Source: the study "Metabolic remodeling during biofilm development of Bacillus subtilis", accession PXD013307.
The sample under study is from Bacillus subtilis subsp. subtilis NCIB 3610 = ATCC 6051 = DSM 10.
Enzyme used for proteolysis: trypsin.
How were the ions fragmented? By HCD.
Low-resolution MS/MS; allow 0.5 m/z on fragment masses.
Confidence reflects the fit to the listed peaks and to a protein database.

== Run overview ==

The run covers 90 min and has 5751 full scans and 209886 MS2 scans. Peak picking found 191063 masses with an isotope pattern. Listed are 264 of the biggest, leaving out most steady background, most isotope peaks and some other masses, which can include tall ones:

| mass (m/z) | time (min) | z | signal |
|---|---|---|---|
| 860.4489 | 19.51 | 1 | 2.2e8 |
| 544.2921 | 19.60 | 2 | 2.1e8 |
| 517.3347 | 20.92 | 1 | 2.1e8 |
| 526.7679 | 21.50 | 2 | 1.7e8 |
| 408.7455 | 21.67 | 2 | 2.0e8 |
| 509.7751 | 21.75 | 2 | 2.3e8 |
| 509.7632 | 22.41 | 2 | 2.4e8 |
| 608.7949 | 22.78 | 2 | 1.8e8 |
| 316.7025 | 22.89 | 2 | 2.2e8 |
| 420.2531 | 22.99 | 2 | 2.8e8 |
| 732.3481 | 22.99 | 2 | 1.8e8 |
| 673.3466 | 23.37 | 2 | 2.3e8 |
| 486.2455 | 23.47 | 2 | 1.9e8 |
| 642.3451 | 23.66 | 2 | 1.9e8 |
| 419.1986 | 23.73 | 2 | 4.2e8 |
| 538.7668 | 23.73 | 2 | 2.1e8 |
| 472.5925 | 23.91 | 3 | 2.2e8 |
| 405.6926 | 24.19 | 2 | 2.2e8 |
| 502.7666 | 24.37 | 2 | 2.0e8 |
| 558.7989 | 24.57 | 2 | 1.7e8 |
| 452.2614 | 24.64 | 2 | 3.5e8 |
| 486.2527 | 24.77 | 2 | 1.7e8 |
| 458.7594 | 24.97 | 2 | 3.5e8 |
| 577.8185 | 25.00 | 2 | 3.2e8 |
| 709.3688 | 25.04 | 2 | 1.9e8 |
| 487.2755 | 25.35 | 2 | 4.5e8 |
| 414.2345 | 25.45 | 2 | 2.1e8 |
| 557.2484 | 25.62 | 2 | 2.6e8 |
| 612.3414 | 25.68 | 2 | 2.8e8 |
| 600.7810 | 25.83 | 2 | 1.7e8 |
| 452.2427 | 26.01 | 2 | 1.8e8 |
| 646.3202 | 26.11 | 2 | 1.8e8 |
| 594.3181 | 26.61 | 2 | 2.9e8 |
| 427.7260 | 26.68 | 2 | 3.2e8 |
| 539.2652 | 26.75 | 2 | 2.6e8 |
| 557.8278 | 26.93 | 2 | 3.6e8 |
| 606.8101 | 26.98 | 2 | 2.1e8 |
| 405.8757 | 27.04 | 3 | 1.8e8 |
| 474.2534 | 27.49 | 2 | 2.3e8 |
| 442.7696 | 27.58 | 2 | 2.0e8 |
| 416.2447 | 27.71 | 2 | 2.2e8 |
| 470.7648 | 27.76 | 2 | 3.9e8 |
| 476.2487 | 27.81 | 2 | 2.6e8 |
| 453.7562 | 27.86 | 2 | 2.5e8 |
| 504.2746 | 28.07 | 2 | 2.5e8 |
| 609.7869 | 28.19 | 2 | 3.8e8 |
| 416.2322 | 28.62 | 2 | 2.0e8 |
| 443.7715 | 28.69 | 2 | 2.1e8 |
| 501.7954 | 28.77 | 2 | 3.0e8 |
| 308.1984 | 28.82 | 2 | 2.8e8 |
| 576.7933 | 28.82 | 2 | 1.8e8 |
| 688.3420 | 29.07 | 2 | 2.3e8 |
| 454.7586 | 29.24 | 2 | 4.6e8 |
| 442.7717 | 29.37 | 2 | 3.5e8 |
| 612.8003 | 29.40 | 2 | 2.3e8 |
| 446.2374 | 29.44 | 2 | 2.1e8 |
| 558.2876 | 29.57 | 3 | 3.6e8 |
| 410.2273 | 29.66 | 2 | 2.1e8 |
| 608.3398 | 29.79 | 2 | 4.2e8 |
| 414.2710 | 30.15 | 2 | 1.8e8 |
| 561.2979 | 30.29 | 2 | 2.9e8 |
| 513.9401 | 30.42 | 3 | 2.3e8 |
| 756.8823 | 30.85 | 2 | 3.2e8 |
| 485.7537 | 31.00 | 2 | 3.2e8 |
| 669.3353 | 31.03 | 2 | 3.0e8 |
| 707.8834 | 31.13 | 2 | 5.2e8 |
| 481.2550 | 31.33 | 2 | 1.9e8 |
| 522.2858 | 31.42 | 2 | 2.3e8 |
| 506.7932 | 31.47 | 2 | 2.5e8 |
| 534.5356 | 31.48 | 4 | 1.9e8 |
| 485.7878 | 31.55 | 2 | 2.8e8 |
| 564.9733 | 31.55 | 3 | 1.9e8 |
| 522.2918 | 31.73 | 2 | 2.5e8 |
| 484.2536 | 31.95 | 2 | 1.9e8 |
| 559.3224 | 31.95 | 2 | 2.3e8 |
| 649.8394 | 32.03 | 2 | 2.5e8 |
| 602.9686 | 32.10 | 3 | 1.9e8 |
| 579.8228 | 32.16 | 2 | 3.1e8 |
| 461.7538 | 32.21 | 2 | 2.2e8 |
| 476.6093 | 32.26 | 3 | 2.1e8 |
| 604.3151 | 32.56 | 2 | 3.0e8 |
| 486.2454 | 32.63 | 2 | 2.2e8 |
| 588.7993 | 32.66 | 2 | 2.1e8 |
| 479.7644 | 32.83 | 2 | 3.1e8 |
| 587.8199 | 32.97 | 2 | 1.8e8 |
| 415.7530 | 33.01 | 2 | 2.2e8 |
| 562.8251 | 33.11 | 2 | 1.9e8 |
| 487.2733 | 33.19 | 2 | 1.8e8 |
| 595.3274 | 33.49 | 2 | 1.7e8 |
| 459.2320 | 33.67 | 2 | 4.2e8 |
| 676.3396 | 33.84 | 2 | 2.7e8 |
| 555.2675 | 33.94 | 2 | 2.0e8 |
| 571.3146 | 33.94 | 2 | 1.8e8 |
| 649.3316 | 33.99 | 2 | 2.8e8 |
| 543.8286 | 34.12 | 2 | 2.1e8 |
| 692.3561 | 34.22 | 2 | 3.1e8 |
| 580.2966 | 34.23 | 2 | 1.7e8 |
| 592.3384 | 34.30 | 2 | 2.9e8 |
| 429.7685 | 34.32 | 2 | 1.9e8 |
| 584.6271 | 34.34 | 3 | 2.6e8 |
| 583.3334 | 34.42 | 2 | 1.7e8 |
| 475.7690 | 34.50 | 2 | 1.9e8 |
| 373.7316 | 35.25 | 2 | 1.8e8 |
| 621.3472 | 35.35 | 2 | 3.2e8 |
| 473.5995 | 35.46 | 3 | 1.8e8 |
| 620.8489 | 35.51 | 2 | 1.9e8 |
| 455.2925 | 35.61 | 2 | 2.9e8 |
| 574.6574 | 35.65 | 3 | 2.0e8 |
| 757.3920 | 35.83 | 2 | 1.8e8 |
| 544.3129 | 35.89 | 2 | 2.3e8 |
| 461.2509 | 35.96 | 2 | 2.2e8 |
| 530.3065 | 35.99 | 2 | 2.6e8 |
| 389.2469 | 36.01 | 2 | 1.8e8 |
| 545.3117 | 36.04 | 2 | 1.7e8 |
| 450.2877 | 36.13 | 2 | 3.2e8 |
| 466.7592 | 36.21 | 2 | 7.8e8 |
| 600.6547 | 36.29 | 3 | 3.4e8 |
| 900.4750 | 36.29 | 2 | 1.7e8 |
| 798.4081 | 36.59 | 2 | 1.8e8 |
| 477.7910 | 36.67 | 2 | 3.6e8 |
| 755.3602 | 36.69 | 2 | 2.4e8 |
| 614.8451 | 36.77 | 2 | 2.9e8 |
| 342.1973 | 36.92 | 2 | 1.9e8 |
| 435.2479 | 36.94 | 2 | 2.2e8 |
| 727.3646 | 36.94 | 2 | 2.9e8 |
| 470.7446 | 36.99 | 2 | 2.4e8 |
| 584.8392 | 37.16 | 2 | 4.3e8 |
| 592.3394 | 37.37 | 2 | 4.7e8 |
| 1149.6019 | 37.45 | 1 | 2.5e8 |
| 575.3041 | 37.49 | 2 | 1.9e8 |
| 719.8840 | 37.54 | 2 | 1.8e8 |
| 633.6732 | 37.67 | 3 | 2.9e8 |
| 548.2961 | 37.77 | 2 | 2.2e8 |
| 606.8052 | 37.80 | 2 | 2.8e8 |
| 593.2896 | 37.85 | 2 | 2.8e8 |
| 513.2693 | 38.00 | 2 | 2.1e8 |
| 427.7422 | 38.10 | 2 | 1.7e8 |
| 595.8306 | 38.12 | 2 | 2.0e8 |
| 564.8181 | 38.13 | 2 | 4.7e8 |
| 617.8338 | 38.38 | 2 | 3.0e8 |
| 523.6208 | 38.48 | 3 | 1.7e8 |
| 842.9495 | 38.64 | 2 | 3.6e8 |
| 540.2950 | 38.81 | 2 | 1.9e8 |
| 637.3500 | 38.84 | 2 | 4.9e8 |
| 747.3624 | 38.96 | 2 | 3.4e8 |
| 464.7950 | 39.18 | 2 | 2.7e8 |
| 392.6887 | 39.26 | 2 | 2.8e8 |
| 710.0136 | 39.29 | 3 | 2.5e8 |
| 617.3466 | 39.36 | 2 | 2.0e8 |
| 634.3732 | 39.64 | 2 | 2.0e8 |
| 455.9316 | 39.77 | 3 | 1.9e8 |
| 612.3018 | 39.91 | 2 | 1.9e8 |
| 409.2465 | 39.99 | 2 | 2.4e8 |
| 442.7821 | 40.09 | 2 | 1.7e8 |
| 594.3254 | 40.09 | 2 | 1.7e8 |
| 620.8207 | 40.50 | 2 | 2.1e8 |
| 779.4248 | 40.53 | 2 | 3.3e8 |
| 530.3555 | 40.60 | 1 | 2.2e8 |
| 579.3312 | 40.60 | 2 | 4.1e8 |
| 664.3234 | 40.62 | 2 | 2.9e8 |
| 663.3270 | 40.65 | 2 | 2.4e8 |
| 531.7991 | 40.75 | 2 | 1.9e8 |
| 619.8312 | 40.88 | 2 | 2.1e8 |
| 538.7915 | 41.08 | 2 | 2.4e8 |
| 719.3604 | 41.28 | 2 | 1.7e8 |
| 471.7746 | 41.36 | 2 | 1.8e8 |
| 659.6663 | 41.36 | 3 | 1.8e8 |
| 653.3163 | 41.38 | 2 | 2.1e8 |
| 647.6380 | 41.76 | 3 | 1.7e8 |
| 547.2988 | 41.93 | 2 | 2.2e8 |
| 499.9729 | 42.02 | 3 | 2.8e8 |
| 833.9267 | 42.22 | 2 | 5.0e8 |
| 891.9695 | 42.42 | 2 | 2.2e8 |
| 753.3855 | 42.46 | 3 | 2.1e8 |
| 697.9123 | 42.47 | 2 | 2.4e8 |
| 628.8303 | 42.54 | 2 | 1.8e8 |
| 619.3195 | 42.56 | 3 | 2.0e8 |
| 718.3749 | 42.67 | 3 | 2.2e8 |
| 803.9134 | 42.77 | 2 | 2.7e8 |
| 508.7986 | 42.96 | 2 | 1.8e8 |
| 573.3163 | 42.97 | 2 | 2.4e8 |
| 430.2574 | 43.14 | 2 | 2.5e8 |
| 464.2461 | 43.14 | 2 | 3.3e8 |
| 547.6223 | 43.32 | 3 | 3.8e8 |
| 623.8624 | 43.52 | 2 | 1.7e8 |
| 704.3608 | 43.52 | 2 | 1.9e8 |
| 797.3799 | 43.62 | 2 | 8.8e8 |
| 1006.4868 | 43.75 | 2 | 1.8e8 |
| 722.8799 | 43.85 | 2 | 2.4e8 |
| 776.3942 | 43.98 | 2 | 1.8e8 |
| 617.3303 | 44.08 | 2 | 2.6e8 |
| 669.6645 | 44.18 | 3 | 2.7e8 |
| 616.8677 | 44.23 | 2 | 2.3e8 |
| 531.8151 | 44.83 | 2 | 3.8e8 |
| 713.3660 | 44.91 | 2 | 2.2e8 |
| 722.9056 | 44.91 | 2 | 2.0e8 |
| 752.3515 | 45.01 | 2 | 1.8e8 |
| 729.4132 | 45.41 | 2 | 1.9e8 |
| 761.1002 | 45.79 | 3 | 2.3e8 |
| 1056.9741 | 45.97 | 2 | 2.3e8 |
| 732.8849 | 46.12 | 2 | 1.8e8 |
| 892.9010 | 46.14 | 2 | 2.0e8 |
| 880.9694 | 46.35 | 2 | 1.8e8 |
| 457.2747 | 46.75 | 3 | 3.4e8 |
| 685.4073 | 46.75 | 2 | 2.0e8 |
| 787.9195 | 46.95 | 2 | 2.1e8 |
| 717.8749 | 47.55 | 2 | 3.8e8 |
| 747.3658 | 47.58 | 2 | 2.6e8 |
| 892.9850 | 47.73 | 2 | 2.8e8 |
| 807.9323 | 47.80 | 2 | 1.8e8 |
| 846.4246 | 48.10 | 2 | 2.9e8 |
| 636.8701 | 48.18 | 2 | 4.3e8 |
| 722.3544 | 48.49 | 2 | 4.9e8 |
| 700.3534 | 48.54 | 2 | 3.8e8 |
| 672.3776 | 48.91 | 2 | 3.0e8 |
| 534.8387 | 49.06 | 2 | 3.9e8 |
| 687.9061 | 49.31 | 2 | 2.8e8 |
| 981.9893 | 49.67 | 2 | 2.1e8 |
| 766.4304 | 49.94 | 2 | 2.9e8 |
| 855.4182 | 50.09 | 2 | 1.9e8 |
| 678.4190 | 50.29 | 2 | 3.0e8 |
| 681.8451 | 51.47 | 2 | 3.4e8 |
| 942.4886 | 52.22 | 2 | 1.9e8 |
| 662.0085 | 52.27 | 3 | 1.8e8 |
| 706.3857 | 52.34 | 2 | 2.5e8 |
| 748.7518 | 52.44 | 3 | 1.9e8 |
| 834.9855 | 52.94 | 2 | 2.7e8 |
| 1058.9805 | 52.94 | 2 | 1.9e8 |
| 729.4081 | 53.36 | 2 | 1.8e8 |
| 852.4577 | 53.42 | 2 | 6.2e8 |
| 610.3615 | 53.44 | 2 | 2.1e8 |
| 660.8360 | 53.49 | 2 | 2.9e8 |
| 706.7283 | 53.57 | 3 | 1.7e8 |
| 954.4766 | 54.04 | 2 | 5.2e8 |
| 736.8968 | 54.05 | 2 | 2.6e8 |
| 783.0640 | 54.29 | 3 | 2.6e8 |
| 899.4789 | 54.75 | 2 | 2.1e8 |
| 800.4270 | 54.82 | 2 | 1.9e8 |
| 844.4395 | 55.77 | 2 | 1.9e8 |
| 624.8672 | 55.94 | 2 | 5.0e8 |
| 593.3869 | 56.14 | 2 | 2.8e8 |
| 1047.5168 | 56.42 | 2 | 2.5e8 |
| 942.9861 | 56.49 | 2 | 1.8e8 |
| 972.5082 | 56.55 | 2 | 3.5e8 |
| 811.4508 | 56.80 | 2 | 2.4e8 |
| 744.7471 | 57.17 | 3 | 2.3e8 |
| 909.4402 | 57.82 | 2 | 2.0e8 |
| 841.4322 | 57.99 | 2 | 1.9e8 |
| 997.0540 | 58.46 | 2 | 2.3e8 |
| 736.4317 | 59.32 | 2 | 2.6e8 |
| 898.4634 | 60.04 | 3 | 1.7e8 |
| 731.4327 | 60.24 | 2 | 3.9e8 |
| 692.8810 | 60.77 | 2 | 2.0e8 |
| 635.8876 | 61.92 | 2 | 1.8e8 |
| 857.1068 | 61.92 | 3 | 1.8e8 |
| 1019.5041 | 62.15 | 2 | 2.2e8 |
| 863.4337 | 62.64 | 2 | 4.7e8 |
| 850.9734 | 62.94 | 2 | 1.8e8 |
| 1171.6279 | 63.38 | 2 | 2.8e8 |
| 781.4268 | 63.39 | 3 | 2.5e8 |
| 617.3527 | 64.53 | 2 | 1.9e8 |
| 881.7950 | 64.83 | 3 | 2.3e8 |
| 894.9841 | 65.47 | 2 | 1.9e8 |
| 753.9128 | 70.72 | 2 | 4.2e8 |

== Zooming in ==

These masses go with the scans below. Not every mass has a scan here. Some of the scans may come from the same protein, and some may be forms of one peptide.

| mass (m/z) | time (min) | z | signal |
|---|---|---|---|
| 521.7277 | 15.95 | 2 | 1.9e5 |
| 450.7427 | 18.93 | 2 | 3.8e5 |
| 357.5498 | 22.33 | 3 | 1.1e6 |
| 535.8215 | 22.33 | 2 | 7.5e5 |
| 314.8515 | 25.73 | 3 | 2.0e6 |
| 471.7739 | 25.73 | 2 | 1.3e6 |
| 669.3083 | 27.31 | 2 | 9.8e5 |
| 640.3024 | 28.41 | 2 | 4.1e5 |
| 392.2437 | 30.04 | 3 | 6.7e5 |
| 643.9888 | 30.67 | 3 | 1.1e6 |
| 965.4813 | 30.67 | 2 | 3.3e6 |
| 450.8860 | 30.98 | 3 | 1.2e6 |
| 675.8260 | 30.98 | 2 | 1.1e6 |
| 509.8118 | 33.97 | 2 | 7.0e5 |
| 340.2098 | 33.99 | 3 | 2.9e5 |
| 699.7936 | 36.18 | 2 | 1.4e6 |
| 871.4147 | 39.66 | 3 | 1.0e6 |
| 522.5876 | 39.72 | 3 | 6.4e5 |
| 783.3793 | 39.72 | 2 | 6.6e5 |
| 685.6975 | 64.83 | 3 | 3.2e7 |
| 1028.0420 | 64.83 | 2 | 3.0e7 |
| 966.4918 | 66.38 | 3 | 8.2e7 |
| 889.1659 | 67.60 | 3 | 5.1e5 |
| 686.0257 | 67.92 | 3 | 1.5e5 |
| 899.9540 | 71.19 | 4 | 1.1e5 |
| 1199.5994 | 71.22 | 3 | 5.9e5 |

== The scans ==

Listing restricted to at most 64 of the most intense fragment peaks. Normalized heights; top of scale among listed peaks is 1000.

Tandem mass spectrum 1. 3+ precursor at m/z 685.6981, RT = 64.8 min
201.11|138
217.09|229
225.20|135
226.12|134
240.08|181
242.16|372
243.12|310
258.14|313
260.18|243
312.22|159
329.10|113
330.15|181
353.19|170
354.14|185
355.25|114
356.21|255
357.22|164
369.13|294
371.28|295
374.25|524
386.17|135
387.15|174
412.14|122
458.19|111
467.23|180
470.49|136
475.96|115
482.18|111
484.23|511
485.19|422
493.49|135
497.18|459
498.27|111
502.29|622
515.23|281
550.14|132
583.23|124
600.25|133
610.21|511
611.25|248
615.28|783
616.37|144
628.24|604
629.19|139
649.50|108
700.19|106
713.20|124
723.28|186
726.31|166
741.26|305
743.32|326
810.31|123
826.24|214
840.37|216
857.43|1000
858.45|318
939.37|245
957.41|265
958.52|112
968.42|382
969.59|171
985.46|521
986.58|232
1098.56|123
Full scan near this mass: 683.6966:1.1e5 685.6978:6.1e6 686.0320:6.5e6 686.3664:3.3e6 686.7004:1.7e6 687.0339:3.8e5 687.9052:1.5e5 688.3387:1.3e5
Peptide candidates:
#1 EGAEQIISEIQNQLQNLK (very high)
From: Transition state regulatory protein AbrB (abrB, P08874)
Labelled peaks: 857.43 y7 | 615.28 y5 | 502.29 y4 | 628.24 b6 | 374.25 y3 | 985.46 y8 | 484.23 y4-H2O | 610.21 b6-H2O | 497.18 b5-H2O | 242.16 y2-H2O | 743.32 y6 | 858.45 y7 13C | 258.14 b3 | 741.26 b7 | 369.13 b4-H2O | 515.23 b5 | 957.41 b9 | 356.21 y3-H2O | 939.37 b9-H2O | 260.18 y2 | 986.58 y8 13C | 840.37 y7-NH3 | 723.28 b7-H2O | 240.08 b3-H2O | 387.15 b4 | 616.37 y5 13C | 629.19 b6 13C | 600.25 a6 or b11^2+ | 1098.56 y9 | 958.52 b9 13C | 498.27 b5-H2O 13C

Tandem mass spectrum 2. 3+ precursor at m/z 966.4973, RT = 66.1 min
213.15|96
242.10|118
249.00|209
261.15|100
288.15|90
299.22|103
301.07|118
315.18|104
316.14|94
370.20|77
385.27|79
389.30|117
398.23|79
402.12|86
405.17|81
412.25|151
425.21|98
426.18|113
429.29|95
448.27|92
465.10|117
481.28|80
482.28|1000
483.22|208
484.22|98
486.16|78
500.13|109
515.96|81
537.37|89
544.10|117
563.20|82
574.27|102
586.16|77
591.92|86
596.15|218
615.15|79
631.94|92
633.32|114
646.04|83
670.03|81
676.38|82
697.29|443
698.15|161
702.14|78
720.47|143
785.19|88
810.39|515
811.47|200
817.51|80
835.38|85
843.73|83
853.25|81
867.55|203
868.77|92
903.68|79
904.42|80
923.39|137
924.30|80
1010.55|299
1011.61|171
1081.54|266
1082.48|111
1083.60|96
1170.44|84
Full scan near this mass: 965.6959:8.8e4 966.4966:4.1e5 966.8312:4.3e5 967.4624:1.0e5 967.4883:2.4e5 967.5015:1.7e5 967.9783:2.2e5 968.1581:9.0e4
Peptide candidates:
#1 IYQSDLFSNVDSAQTFASILTNPPIR (very high)
From: Uncharacterized protein YbxB (ybxB, P37872)
Labelled peaks: 482.28 y4 | 810.39 y7 | 697.29 y6 | 1010.55 y9 | 1081.54 y10 | 596.15 y5 | 249.00 a2 | 483.22 y4 13C | 811.47 y7 13C | 1011.61 y9 13C | 698.15 y6 13C | 923.39 y8 | 1082.48 y10 13C | 288.15 y2 | 835.38 b15^2+ | 405.17 b3 | 924.30 y8 13C | 385.27 y3 | 615.15 y11^2+ | 702.14 b6-H2O

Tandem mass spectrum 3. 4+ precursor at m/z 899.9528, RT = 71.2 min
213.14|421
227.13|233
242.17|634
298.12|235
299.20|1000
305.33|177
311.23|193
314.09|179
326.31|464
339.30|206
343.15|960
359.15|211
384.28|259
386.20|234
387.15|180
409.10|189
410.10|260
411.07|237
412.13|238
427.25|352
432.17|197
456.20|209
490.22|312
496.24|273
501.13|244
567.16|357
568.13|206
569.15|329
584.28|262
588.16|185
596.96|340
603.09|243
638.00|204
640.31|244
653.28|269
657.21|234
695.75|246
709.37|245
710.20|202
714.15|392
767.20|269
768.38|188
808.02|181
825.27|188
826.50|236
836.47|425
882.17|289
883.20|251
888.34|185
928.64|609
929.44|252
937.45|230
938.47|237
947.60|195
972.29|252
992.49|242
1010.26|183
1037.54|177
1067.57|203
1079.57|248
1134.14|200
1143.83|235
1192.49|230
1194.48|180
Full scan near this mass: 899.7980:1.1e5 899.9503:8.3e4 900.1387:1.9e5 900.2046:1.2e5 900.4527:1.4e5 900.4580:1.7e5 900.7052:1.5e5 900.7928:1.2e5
Peptide candidates:
#1 LLIDSFEEPEVEGGILDVGC[Carbamidomethyl]GYGPIGLSLASDFK (high)
From: Uncharacterized protein YbxB (ybxB, P37872)
Labelled peaks: 928.64 y18^2+ | 567.16 y5 | 496.24 y4 | 767.20 y7 | 384.28 y7^2+ | 227.13 b2 | 937.45 y9 | 409.10 y3

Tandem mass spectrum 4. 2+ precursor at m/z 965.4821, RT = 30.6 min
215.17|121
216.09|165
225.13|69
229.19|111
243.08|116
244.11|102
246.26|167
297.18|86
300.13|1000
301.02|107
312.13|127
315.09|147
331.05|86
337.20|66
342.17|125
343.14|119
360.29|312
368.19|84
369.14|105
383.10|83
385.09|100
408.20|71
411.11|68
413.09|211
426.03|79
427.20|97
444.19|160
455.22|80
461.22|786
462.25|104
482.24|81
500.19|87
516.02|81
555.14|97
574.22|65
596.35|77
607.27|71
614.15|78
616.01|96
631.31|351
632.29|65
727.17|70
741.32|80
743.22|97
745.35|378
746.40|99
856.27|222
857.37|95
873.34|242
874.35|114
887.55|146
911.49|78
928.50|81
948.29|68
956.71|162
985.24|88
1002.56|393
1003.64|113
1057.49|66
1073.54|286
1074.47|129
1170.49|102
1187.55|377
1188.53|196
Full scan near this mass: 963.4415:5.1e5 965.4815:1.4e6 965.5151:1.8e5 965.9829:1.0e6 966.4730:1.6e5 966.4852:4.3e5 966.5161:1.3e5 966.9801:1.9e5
Peptide candidates:
#1 AVELSNENAEQNGITNVK (very high)
From: Uncharacterized protein YbxB (ybxB, P37872)
Labelled peaks: 300.13 b3 | 461.22 y4 | 1002.56 y9 | 745.35 y7 | 1187.55 y11 | 631.31 y6 | 360.29 y3 | 1073.54 y10 | 873.34 y8 | 413.09 b4 | 1188.53 y11 13C | 246.26 y2 | 956.71 prec-H2O^2+ | 444.19 y4-NH3 | 1074.47 y10 13C | 342.17 y3-H2O | 874.35 y8 13C | 1003.64 y9 13C | 229.19 y2-NH3 | 462.25 y4 13C | 1170.49 y11-NH3 | 746.40 y7 13C | 743.22 b7 | 857.37 b8 | 500.19 b5 | 482.24 b5-H2O | 928.50 b9 | 911.49 b9-NH3 | 614.15 b6 | 596.35 b6-H2O | 1057.49 b10 | 574.22 y5 | 632.29 y6 13C

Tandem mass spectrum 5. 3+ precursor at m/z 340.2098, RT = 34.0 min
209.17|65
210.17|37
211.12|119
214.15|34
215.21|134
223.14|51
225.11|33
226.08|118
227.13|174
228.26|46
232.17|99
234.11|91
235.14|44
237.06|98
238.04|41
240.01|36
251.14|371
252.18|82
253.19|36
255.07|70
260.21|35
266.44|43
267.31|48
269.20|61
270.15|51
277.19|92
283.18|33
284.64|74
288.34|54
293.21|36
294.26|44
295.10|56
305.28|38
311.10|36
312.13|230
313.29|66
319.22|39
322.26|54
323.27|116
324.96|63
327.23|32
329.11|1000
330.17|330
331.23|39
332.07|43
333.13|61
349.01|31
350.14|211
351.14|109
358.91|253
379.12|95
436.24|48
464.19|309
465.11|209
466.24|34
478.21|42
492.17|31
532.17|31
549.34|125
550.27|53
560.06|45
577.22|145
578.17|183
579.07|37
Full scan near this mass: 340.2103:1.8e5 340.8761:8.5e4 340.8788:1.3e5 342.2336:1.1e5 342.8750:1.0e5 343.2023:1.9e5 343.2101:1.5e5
Peptide candidates:
#1 LHVNILPGR (very high)
From: Metallothiol transferase FosB (fosB, O31817)
Labelled peaks: 329.11 y3 | 251.14 b2 | 464.19 b4 | 312.13 y3-NH3 | 350.14 b3 | 577.22 b5 | 232.17 y2 | 223.14 a2

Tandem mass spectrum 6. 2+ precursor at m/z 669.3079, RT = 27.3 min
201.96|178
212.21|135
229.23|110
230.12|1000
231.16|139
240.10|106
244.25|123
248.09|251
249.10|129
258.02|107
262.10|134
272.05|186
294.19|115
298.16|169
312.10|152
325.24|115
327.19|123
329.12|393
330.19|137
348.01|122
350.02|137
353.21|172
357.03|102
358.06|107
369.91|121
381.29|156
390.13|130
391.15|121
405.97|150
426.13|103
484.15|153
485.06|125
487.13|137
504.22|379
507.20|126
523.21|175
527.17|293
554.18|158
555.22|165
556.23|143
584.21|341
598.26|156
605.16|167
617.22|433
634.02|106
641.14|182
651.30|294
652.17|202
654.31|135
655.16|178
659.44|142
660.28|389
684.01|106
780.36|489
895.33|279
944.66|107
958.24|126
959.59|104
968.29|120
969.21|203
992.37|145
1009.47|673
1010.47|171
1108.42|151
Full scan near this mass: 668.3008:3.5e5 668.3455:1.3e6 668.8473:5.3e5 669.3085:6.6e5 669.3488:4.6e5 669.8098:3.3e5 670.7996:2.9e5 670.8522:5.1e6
Peptide candidates:
#1 NDVNDYLNQSR (very high)
From: Uncharacterized protein YfhJ (yfhJ, O31578)
Labelled peaks: 230.12 b2 | 1009.47 y8 | 780.36 y6 | 617.22 y5 | 329.12 b3 | 660.28 prec-H2O^2+ | 504.22 y4 | 895.33 y7 | 201.96 a2 | 1010.47 y8 13C | 312.10 b3-NH3 | 1108.42 y9 | 992.37 y8-NH3 | 262.10 y2 | 390.13 y3 | 426.13 b4-NH3

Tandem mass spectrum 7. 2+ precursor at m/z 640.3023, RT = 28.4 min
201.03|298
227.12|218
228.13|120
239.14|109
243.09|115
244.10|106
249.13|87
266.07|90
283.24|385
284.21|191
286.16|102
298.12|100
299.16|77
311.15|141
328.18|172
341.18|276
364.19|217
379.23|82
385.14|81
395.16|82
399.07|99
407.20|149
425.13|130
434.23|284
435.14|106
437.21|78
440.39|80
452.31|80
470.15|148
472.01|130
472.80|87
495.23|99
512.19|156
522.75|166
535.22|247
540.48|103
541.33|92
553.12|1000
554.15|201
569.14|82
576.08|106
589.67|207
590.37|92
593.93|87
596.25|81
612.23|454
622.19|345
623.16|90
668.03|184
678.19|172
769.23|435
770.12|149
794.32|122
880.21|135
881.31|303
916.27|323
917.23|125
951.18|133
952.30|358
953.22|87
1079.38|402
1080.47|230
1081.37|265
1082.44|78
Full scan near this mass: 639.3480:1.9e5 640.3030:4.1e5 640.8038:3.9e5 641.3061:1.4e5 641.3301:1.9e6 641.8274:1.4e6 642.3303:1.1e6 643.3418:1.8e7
Peptide candidates:
#1 SIYFTDPDGHK (very high)
From: Metallothiol transferase FosB (fosB, O31817)
Labelled peaks: 553.12 y5 | 612.23 b5 | 769.23 y7 | 1079.38 y9 | 916.27 y8 | 201.03 b2 | 341.18 y3 | 535.22 y5-H2O | 1080.47 y9 13C | 364.19 b3 | 554.15 y5 13C | 668.03 y6 | 770.12 y7 13C | 917.23 y8 13C | 266.07 y2-H2O | 385.14 y7^2+

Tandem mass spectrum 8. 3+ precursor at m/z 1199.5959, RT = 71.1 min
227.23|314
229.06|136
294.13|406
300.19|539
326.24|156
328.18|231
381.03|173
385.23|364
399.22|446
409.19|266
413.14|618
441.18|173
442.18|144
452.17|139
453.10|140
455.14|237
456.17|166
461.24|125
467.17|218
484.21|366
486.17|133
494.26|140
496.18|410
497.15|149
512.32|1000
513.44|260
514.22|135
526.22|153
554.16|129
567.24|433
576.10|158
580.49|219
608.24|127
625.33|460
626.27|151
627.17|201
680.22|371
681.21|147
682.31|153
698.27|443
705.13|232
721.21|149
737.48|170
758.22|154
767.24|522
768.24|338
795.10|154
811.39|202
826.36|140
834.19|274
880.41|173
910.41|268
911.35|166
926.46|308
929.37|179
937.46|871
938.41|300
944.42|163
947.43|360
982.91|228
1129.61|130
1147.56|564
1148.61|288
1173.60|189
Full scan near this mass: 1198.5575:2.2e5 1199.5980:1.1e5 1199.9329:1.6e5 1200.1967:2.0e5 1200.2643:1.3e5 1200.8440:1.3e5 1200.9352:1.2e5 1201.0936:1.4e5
Same neutral mass as scan 3, in a different charge state and at about the same time. The peaks in common include scan 3's b2, y3, y4, y5, y7 and y9.
Peptide candidates:
#1 LLIDSFEEPEVEGGILDVGC[Carbamidomethyl]GYGPIGLSLASDFK (high)
From: Uncharacterized protein YbxB (ybxB, P37872)
Labelled peaks: 937.46 y9 | 1147.56 y11 | 767.24 y7 | 567.24 y5 | 496.18 y4 | 294.13 y2 | 680.22 y6 | 947.43 b8 | 768.24 y7 13C | 227.23 b2 | 938.41 y9 13C | 1148.61 y11 13C | 409.19 y3 | 455.14 b4 | 1173.60 b10 | 929.37 b8-H2O or b17^2+ | 880.41 y8 | 497.15 y4 13C | 681.21 y6 13C | 1129.61 y11-H2O

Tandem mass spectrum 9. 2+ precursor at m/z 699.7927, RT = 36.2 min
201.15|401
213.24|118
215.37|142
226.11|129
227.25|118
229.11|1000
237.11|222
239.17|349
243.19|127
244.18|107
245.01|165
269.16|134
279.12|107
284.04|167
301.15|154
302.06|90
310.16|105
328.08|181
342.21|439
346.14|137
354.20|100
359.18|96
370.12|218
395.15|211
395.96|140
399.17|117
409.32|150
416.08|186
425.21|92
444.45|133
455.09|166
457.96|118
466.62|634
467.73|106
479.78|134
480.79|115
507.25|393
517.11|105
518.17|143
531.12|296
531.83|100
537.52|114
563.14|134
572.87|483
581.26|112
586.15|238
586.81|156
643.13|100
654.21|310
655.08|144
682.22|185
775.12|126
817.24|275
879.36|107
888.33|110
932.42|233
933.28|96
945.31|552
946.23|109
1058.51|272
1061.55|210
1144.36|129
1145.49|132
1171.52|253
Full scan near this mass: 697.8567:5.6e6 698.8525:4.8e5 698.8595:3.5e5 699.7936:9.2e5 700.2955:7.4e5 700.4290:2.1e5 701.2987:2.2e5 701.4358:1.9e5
Peptide candidates:
#1 THMHFYDETAF (very high)
From: Metallothiol transferase FosB (fosB, O31817)
Labelled peaks: 466.62 b7^2+ | 342.21 a3 | 507.25 b4 | 239.17 b2 | 654.21 b5 | 817.24 b6 | 932.42 b7 | 237.11 y2 | 370.12 b3 | 1061.55 b8 | 655.08 b5 13C | 1144.36 b9-H2O | 933.28 b7 13C

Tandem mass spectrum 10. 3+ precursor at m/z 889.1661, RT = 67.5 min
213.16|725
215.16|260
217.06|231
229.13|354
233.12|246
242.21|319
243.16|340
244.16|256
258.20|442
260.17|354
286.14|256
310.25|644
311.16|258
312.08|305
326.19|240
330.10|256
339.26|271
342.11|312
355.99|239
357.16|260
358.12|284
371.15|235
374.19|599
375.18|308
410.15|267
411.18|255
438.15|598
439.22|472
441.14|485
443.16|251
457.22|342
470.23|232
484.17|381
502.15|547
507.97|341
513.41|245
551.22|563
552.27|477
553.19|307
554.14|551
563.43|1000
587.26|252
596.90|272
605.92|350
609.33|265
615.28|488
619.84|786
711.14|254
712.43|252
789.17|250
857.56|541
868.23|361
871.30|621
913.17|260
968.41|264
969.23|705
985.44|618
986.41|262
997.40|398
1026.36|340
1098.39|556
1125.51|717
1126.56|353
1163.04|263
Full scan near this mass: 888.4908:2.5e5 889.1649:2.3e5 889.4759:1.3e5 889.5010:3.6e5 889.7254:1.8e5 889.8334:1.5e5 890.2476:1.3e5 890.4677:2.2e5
Compared with scan 1, the neutral mass is about 610.40 Da heavier. The peaks in common include scan 1's y2, y3, y4, y5, y7, y8 and y9. Moved by the same mass: that scan's b3 to 868.23 (b8 here), b4 to 997.40 (b9 here), b5 to 1125.51 (b10 here).
Peptide candidates:
#1 LVLSK[Butyryl]EGAEQIISEIQNQLQNLK (low)
From: Transition state regulatory protein AbrB (abrB, P08874), if the peptide is right
Labelled peaks: 563.43 b10^2+ | 619.84 b11^2+ | 213.16 b2 | 1125.51 b10 | 985.44 y8 | 374.19 y3 | 1098.39 y9 | 502.15 y4 | 857.56 y7 | 615.28 y5 | 997.40 b9 | 484.17 y4-H2O | 868.23 b8 | 260.17 y2 | 1126.56 b10 13C | 1026.36 b18^2+ | 968.41 y8-NH3 | 986.41 y8 13C | 357.16 y3-NH3 | 712.43 a6 | 326.19 b3 | 355.99 y3-H2O | 371.15 b6^2+

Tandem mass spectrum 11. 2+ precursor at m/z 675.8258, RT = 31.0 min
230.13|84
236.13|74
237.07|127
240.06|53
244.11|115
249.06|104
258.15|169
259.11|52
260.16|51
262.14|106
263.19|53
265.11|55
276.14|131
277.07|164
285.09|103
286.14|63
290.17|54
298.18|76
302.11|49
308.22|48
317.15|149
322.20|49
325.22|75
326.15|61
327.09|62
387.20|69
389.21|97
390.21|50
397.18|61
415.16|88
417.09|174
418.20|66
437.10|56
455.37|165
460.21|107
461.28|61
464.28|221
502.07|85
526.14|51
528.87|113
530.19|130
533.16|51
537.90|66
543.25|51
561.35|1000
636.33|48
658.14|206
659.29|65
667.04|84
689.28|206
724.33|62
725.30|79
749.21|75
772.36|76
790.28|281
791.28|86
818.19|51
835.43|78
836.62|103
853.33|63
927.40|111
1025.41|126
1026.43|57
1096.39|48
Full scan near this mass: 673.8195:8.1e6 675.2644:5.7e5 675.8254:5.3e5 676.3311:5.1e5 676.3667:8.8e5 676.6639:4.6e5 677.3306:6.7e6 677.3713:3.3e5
Peptide candidates:
#1 FEFHTGTLQDR (very high)
From: Metallothiol transferase FosB (fosB, O31817)
Labelled peaks: 561.35 b4 | 790.28 y7 | 464.28 y8^2+ | 689.28 y6 | 455.37 y8-H2O^2+ | 277.07 b2 | 317.15 y5^2+ | 528.87 y9-H2O^2+ | 927.40 y8 | 249.06 a2 | 791.28 y7 13C | 667.04 prec-H2O^2+ | 772.36 y7-H2O | 537.90 y9^2+ | 418.20 y3 | 290.17 y2 | 543.25 b4-H2O | 533.16 a4

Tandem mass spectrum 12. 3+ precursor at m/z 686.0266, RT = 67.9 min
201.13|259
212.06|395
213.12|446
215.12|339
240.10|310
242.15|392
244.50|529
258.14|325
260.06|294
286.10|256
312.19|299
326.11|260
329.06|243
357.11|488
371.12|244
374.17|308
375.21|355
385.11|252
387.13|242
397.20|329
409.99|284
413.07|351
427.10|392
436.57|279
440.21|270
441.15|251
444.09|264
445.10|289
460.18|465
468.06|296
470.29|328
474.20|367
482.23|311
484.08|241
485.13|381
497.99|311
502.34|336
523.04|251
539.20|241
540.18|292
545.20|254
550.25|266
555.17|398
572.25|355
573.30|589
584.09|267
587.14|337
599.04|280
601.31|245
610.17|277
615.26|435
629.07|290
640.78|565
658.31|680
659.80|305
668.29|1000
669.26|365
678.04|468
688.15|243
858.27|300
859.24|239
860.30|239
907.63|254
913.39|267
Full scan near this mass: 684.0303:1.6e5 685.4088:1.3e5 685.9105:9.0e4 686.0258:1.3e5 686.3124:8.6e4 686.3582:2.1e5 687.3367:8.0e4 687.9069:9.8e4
Compared with scan 1, the neutral mass is about 0.99 Da heavier. The peaks in common include that scan's b3, b4, y2, y3 and y4.
Peptide candidates:
#1 EGAEQIISEIQN[Deamidated]QLQNLK (low)
#2 EGAEQIISEIQNQ[Deamidated]LQNLK (very low)
#3 EGAEQIISEIQ[Deamidated]NQLQNLK (very low)
From: Transition state regulatory protein AbrB (abrB, P08874)
Labelled peaks for the leading candidate: 658.31 y11^2+ | 615.26 y5 or y10^2+ | 242.15 y2-H2O | 502.34 y4 | 258.14 b3 | 374.17 y3 | 858.27 y7 | 260.06 y2 | 550.25 y9^2+ | 387.13 b4

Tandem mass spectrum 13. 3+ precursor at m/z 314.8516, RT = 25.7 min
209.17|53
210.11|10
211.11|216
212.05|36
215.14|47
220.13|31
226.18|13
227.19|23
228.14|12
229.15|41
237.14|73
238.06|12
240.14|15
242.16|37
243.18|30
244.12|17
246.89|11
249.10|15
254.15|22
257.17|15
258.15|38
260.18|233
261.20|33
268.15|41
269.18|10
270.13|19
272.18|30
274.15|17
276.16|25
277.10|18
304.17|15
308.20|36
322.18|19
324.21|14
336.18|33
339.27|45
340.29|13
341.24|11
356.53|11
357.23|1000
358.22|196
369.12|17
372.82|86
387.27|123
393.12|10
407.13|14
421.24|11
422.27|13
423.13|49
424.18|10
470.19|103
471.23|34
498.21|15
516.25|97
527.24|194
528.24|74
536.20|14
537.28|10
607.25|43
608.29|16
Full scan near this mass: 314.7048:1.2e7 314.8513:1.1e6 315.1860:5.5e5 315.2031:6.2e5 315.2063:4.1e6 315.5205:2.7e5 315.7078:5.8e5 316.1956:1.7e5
Peptide candidates:
#1 VVHAIFEK (high)
From: Uncharacterized protein YbxB (ybxB, P37872)
Labelled peaks: 372.82 y6^2+ | 423.13 y3 | 607.25 y5 | 258.15 y2-H2O | 308.20 a3 | 336.18 b3 | 276.16 y2 | 608.29 y5 13C | 424.18 y3 13C

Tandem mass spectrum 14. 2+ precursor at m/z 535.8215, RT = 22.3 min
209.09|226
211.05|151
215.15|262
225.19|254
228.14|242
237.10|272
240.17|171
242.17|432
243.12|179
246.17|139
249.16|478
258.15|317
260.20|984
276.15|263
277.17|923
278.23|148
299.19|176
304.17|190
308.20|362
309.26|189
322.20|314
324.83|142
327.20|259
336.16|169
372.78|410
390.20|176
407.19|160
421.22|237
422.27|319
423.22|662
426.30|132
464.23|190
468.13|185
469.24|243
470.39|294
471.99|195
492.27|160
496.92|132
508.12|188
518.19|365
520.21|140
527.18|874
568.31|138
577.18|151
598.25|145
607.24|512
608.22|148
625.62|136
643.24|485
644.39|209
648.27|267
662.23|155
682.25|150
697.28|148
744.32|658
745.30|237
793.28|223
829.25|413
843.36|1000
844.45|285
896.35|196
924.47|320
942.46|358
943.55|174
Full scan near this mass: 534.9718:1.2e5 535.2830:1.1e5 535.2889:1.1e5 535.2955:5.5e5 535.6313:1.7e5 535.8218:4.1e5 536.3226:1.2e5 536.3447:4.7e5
Compared with scan 13, the neutral mass is about 128.10 Da heavier. Shared peaks include that scan's y2, y3, y5 and y6^2+. Shifted by that mass: that scan's b3 to 464.23 (b4 here).
Peptide candidates:
#1 KVVHAIFEK (very high)
From: Uncharacterized protein YbxB (ybxB, P37872)
Labelled peaks: 843.36 y7 | 423.22 y3 | 744.32 y6 | 607.24 y5 | 372.78 y6^2+ | 942.46 y8 | 924.47 b8 | 422.27 y7^2+ | 844.45 y7 13C | 648.27 b6 | 276.15 y2 | 327.20 b3 | 228.14 b2 | 745.30 y6 13C | 464.23 b4 | 304.17 y5^2+ | 299.19 a3 | 943.55 y8 13C | 211.05 b2-NH3 | 608.22 y5 13C

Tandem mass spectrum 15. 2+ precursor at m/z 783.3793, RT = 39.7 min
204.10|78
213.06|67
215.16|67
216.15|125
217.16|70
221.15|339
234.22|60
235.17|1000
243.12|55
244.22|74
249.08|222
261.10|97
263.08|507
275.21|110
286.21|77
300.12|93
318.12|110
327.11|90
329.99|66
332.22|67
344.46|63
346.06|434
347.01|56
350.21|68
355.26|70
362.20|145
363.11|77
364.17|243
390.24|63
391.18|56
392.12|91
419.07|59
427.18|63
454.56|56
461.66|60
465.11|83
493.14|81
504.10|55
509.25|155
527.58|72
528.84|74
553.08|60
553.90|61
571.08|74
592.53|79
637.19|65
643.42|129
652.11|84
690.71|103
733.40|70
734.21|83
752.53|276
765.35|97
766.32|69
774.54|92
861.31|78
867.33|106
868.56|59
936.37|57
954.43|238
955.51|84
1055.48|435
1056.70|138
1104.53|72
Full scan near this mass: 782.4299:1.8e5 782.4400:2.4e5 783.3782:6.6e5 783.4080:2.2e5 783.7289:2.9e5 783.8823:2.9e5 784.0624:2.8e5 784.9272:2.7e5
Peptide candidates:
#1 DFTFTSDSGVFSKK (very high)
From: Uncharacterized protein YbxB (ybxB, P37872)
Labelled peaks: 235.17 a2 | 263.08 b2 | 1055.48 y10 | 346.06 b3-H2O | 752.53 y7 | 364.17 b3 | 954.43 y9 | 509.25 y4 | 362.20 y3 | 643.42 y12-H2O^2+ | 275.21 y2 | 867.33 y8 | 774.54 prec-H2O^2+ | 955.51 y9 13C | 493.14 b4-H2O | 936.37 y9-H2O

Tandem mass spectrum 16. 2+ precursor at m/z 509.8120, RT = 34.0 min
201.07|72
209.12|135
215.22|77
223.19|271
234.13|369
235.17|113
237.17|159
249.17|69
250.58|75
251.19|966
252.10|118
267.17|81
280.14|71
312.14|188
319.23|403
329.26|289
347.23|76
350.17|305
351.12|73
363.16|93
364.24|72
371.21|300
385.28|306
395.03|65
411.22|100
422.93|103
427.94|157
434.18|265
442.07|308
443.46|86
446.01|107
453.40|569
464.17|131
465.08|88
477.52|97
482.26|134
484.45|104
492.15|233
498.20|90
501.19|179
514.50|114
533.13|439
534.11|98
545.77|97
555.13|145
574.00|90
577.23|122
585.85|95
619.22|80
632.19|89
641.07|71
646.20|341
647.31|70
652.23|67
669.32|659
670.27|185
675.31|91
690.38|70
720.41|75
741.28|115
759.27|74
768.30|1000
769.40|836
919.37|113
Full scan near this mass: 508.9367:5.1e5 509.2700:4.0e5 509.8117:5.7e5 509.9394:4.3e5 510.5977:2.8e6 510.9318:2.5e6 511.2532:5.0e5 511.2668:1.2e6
The same neutral mass as scan 5, in a different charge state and at about the same time. Recurring here: scan 5's b2, b3, b4, b5 and y3.
Peptide candidates:
#1 LHVNILPGR (very high)
From: Metallothiol transferase FosB (fosB, O31817)
Labelled peaks: 768.30 y7 | 251.19 b2 | 669.32 y6 | 453.40 y8^2+ | 442.07 y4 | 350.17 b3 | 329.26 y3 | 223.19 a2 | 312.14 y3-NH3 | 670.27 y6 13C | 555.13 y5 | 464.17 b4 | 577.23 b5 | 215.22 y2-NH3 | 351.12 b3 13C | 690.38 b6 | 652.23 y6-NH3

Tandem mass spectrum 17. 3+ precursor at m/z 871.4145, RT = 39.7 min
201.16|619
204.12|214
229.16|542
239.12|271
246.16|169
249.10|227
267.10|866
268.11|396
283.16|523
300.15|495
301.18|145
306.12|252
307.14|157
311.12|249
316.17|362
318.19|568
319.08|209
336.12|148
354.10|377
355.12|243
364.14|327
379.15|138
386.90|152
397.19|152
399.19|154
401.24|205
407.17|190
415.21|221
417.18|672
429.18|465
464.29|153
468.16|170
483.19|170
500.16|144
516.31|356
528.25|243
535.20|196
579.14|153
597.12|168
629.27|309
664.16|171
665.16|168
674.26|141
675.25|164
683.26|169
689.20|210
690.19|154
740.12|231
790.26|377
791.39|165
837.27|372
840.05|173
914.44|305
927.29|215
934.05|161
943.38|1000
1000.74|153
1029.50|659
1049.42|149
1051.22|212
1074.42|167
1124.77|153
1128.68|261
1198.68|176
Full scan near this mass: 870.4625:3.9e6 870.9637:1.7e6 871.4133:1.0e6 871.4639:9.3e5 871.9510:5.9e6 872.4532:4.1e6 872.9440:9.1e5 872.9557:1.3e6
Peptide candidates:
#1 SIYFTDPDGHKFEFHTGTLQDR isolated at M+1 (very high)
From: Metallothiol transferase FosB (fosB, O31817)
Labelled peaks: 943.38 y16^2+ | 201.16 b2 | 790.26 y7 | 837.27 y14^2+ | 364.14 b3 | 629.27 y16^3+ | 740.12 y12^2+ | 927.29 y8 | 1051.22 y18^2+ | 689.20 y6 | 401.24 y3-NH3 | 483.19 a4 | 1074.42 y9 | 791.39 y7 13C | 1000.74 y17^2+ | 464.29 y8^2+ or b12-H2O^3+ | 1124.77 y19^2+ | 336.12 a3

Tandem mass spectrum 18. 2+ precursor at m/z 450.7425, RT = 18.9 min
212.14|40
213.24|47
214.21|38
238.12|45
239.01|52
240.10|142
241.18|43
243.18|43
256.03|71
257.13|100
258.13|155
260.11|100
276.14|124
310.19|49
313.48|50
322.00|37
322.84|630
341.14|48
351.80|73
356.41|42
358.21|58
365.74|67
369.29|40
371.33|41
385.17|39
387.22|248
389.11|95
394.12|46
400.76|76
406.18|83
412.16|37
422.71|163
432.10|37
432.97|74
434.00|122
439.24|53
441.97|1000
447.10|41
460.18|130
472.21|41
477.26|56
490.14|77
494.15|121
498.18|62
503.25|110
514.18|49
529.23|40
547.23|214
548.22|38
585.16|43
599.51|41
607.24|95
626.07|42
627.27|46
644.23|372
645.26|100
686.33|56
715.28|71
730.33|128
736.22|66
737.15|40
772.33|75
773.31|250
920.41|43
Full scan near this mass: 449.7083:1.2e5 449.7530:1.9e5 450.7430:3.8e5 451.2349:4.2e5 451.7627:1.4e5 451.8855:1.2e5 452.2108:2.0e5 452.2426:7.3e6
Peptide candidates:
#1 QGAPSAIEK (very high)
From: Uncharacterized protein YbxB (ybxB, P37872)
Labelled peaks: 441.97 prec-H2O^2+ | 322.84 y6^2+ | 644.23 y6 | 547.23 y5 | 258.13 y2-H2O | 240.10 b3-NH3 | 460.18 y4 | 276.14 y2 | 494.15 b6-H2O | 645.26 y6 13C | 257.13 b3 | 389.11 y3 | 607.24 b7-H2O | 772.33 y8 | 715.28 y7 | 736.22 b8-H2O | 239.01 b3-H2O | 627.27 y6-NH3 | 529.23 y5-H2O | 548.22 y5 13C

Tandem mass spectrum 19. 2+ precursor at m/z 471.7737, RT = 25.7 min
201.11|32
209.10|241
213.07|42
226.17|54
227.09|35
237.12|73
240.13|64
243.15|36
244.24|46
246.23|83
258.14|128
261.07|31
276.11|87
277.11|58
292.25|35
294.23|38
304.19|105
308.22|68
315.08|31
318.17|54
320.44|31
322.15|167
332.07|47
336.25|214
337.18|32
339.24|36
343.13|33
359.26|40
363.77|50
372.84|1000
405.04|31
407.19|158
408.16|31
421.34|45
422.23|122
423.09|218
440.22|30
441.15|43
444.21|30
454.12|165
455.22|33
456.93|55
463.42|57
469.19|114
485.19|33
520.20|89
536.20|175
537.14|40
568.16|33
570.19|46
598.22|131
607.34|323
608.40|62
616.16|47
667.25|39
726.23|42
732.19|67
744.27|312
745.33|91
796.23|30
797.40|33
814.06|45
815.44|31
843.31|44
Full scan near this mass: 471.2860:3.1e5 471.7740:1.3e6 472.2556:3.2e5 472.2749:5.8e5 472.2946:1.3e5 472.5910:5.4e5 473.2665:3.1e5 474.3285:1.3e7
The same neutral mass as scan 13, in a different charge state and at about the same time. Recurring here: that scan's b3, y2, y3, y5 and y6^2+.
Peptide candidates:
#1 VVHAIFEK (very high)
From: Uncharacterized protein YbxB (ybxB, P37872)
Labelled peaks: 372.84 y6^2+ | 607.34 y5 | 744.27 y6 | 423.09 y3 | 336.25 b3 | 536.20 y4 | 407.19 b4 | 258.14 y2-H2O | 422.23 y7^2+ | 304.19 y5^2+ | 745.33 y6 13C | 520.20 b5 | 276.11 y2 | 308.22 a3 | 608.40 y5 13C | 318.17 b3-H2O | 843.31 y7 | 726.23 y6-H2O | 537.14 y4 13C | 667.25 b6 | 408.16 b4 13C | 796.23 b7

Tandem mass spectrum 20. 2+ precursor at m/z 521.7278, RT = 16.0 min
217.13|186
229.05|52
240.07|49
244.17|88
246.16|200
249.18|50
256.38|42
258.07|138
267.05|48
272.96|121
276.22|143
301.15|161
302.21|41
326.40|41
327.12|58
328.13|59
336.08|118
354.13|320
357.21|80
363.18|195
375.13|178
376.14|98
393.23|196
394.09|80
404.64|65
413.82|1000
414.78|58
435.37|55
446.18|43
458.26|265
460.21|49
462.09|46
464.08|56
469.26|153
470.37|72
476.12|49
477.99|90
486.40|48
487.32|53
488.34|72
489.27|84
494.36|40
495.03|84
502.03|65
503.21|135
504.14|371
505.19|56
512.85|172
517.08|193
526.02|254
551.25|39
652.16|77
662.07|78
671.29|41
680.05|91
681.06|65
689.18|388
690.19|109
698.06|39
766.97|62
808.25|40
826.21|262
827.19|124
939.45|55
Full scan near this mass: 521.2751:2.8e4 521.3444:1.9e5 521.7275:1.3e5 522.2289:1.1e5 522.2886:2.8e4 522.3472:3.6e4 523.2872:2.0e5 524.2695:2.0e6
Peptide candidates:
#1 SEHYYSEK (very high)
From: Uncharacterized protein YbxB (ybxB, P37872)
Labelled peaks: 413.82 y6^2+ | 689.18 y5 | 354.13 b3 | 826.21 y6 | 526.02 y4 | 363.18 y3 | 517.08 b4 | 217.13 b2 | 512.85 prec-H2O^2+ | 276.22 y2 | 258.07 y2-H2O | 827.19 y6 13C | 336.08 b3-H2O | 690.19 y5 13C | 680.05 b5 | 662.07 b5-H2O | 652.16 a5 | 671.29 y5-H2O | 808.25 y6-H2O

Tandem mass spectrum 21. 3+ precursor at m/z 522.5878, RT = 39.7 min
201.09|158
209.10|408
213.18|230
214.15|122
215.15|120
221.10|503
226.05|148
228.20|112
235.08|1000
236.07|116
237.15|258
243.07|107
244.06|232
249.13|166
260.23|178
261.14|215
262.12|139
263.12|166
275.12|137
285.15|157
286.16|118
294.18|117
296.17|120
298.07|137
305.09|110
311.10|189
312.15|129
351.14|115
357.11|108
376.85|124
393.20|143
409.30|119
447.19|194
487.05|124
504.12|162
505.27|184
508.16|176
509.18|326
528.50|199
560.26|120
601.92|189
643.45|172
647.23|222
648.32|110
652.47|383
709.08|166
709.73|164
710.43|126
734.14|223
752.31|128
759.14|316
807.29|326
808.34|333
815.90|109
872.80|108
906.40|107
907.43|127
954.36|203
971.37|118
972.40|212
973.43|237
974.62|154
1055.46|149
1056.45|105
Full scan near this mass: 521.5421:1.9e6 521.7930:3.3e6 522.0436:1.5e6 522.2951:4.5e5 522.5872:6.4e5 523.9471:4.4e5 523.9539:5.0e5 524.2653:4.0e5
Same neutral mass as scan 15, at another charge and at about the same time. The peaks in common include that scan's b2, y2, y4, y7, y9 and y10.
Peptide candidates:
#1 DFTFTSDSGVFSKK (very high)
From: Uncharacterized protein YbxB (ybxB, P37872)
Labelled peaks: 235.08 a2 | 652.47 y12^2+ | 509.18 y4 | 954.36 y9 | 528.50 y10^2+ | 601.92 y11^2+ | 263.12 b2 | 1055.46 y10 | 275.12 y2 | 752.31 y7 | 710.43 b13^2+ | 376.85 y7^2+ | 1056.45 y10 13C

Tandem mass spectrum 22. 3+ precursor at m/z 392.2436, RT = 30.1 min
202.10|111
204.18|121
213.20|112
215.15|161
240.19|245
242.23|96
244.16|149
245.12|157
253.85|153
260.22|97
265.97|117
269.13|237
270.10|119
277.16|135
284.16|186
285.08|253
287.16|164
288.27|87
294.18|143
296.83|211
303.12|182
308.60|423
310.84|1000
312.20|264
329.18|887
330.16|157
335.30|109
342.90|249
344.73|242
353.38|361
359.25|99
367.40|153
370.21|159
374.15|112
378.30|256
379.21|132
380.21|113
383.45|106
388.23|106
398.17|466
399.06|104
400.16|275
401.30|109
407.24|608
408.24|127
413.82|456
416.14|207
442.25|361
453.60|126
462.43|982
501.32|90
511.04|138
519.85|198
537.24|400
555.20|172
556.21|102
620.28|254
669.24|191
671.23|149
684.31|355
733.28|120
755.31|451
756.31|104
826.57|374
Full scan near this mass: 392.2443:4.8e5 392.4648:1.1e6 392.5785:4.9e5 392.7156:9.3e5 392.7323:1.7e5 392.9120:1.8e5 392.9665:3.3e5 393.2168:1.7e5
Compared with scan 16, this peptide measures about 156.10 Da heavier. Shared peaks include scan 16's y3, y4, y5 and y6. Shifted by that mass: that scan's b2 to 407.24 (b3 here), b4 to 620.28 (b5 here).
Peptide candidates:
#1 RLHVNILPGR (very high)
From: Metallothiol transferase FosB (fosB, O31817)
Labelled peaks: 310.84 b5^2+ | 329.18 y3 | 407.24 b3 | 442.25 y4 | 620.28 b5 | 669.24 y6 | 555.20 y5 | 367.40 b6^2+ | 253.85 b4^2+ | 408.24 b3 13C | 204.18 b3^2+ | 335.30 y6^2+ | 242.23 a2

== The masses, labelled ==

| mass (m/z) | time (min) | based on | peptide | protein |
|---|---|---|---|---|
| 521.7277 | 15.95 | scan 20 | SEHYYSEK | ybxB |
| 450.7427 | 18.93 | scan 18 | QGAPSAIEK | ybxB |
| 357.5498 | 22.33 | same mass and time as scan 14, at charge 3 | KVVHAIFEK | ybxB |
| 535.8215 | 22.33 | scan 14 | KVVHAIFEK | ybxB |
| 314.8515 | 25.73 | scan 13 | VVHAIFEK | ybxB |
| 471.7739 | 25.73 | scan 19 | VVHAIFEK | ybxB |
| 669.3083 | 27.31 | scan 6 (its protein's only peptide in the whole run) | NDVNDYLNQSR | yfhJ (rests on one peptide) |
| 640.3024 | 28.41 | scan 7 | SIYFTDPDGHK | fosB |
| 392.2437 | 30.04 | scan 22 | RLHVNILPGR | fosB |
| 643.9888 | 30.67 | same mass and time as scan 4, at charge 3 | AVELSNENAEQNGITNVK | ybxB |
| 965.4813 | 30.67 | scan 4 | AVELSNENAEQNGITNVK | ybxB |
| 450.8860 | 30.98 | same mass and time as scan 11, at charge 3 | FEFHTGTLQDR | fosB |
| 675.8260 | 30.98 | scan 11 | FEFHTGTLQDR | fosB |
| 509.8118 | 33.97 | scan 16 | LHVNILPGR | fosB |
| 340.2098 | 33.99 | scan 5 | LHVNILPGR | fosB |
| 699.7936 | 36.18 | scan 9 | THMHFYDETAF | fosB |
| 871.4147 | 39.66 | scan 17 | SIYFTDPDGHKFEFHTGTLQDR isolated at M+1 | fosB |
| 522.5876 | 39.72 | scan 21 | DFTFTSDSGVFSKK | ybxB |
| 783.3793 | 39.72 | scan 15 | DFTFTSDSGVFSKK | ybxB |
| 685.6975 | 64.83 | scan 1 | EGAEQIISEIQNQLQNLK | abrB |
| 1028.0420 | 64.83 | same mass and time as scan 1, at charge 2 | EGAEQIISEIQNQLQNLK | abrB |
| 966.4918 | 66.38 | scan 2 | IYQSDLFSNVDSAQTFASILTNPPIR | ybxB |
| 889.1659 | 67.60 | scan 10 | LVLSK[Butyryl]EGAEQIISEIQNQLQNLK (uncertain) | abrB, if the peptide is right |
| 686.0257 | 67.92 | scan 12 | EGAEQIISEIQN[Deamidated]QLQNLK (site uncertain) | abrB |
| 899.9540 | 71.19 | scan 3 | LLIDSFEEPEVEGGILDVGC[Carbamidomethyl]GYGPIGLSLASDFK | ybxB |
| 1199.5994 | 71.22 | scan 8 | LLIDSFEEPEVEGGILDVGC[Carbamidomethyl]GYGPIGLSLASDFK | ybxB |

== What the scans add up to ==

- Scans 2, 3, 4, 8, 13, 14, 15, 18, 19, 20 and 21: 8 peptides of Uncharacterized protein YbxB (ybxB, P37872). These scans cover residues 2-9, 27-40, 48-81, 94-137, 141-149 and 168-176 of its 201 residues.
- Scans 5, 7, 9, 11, 16, 17 and 22: 6 peptides of Metallothiol transferase FosB (fosB, O31817). These scans cover residues 86-95, 104-125 and 134-144 of its 144 residues.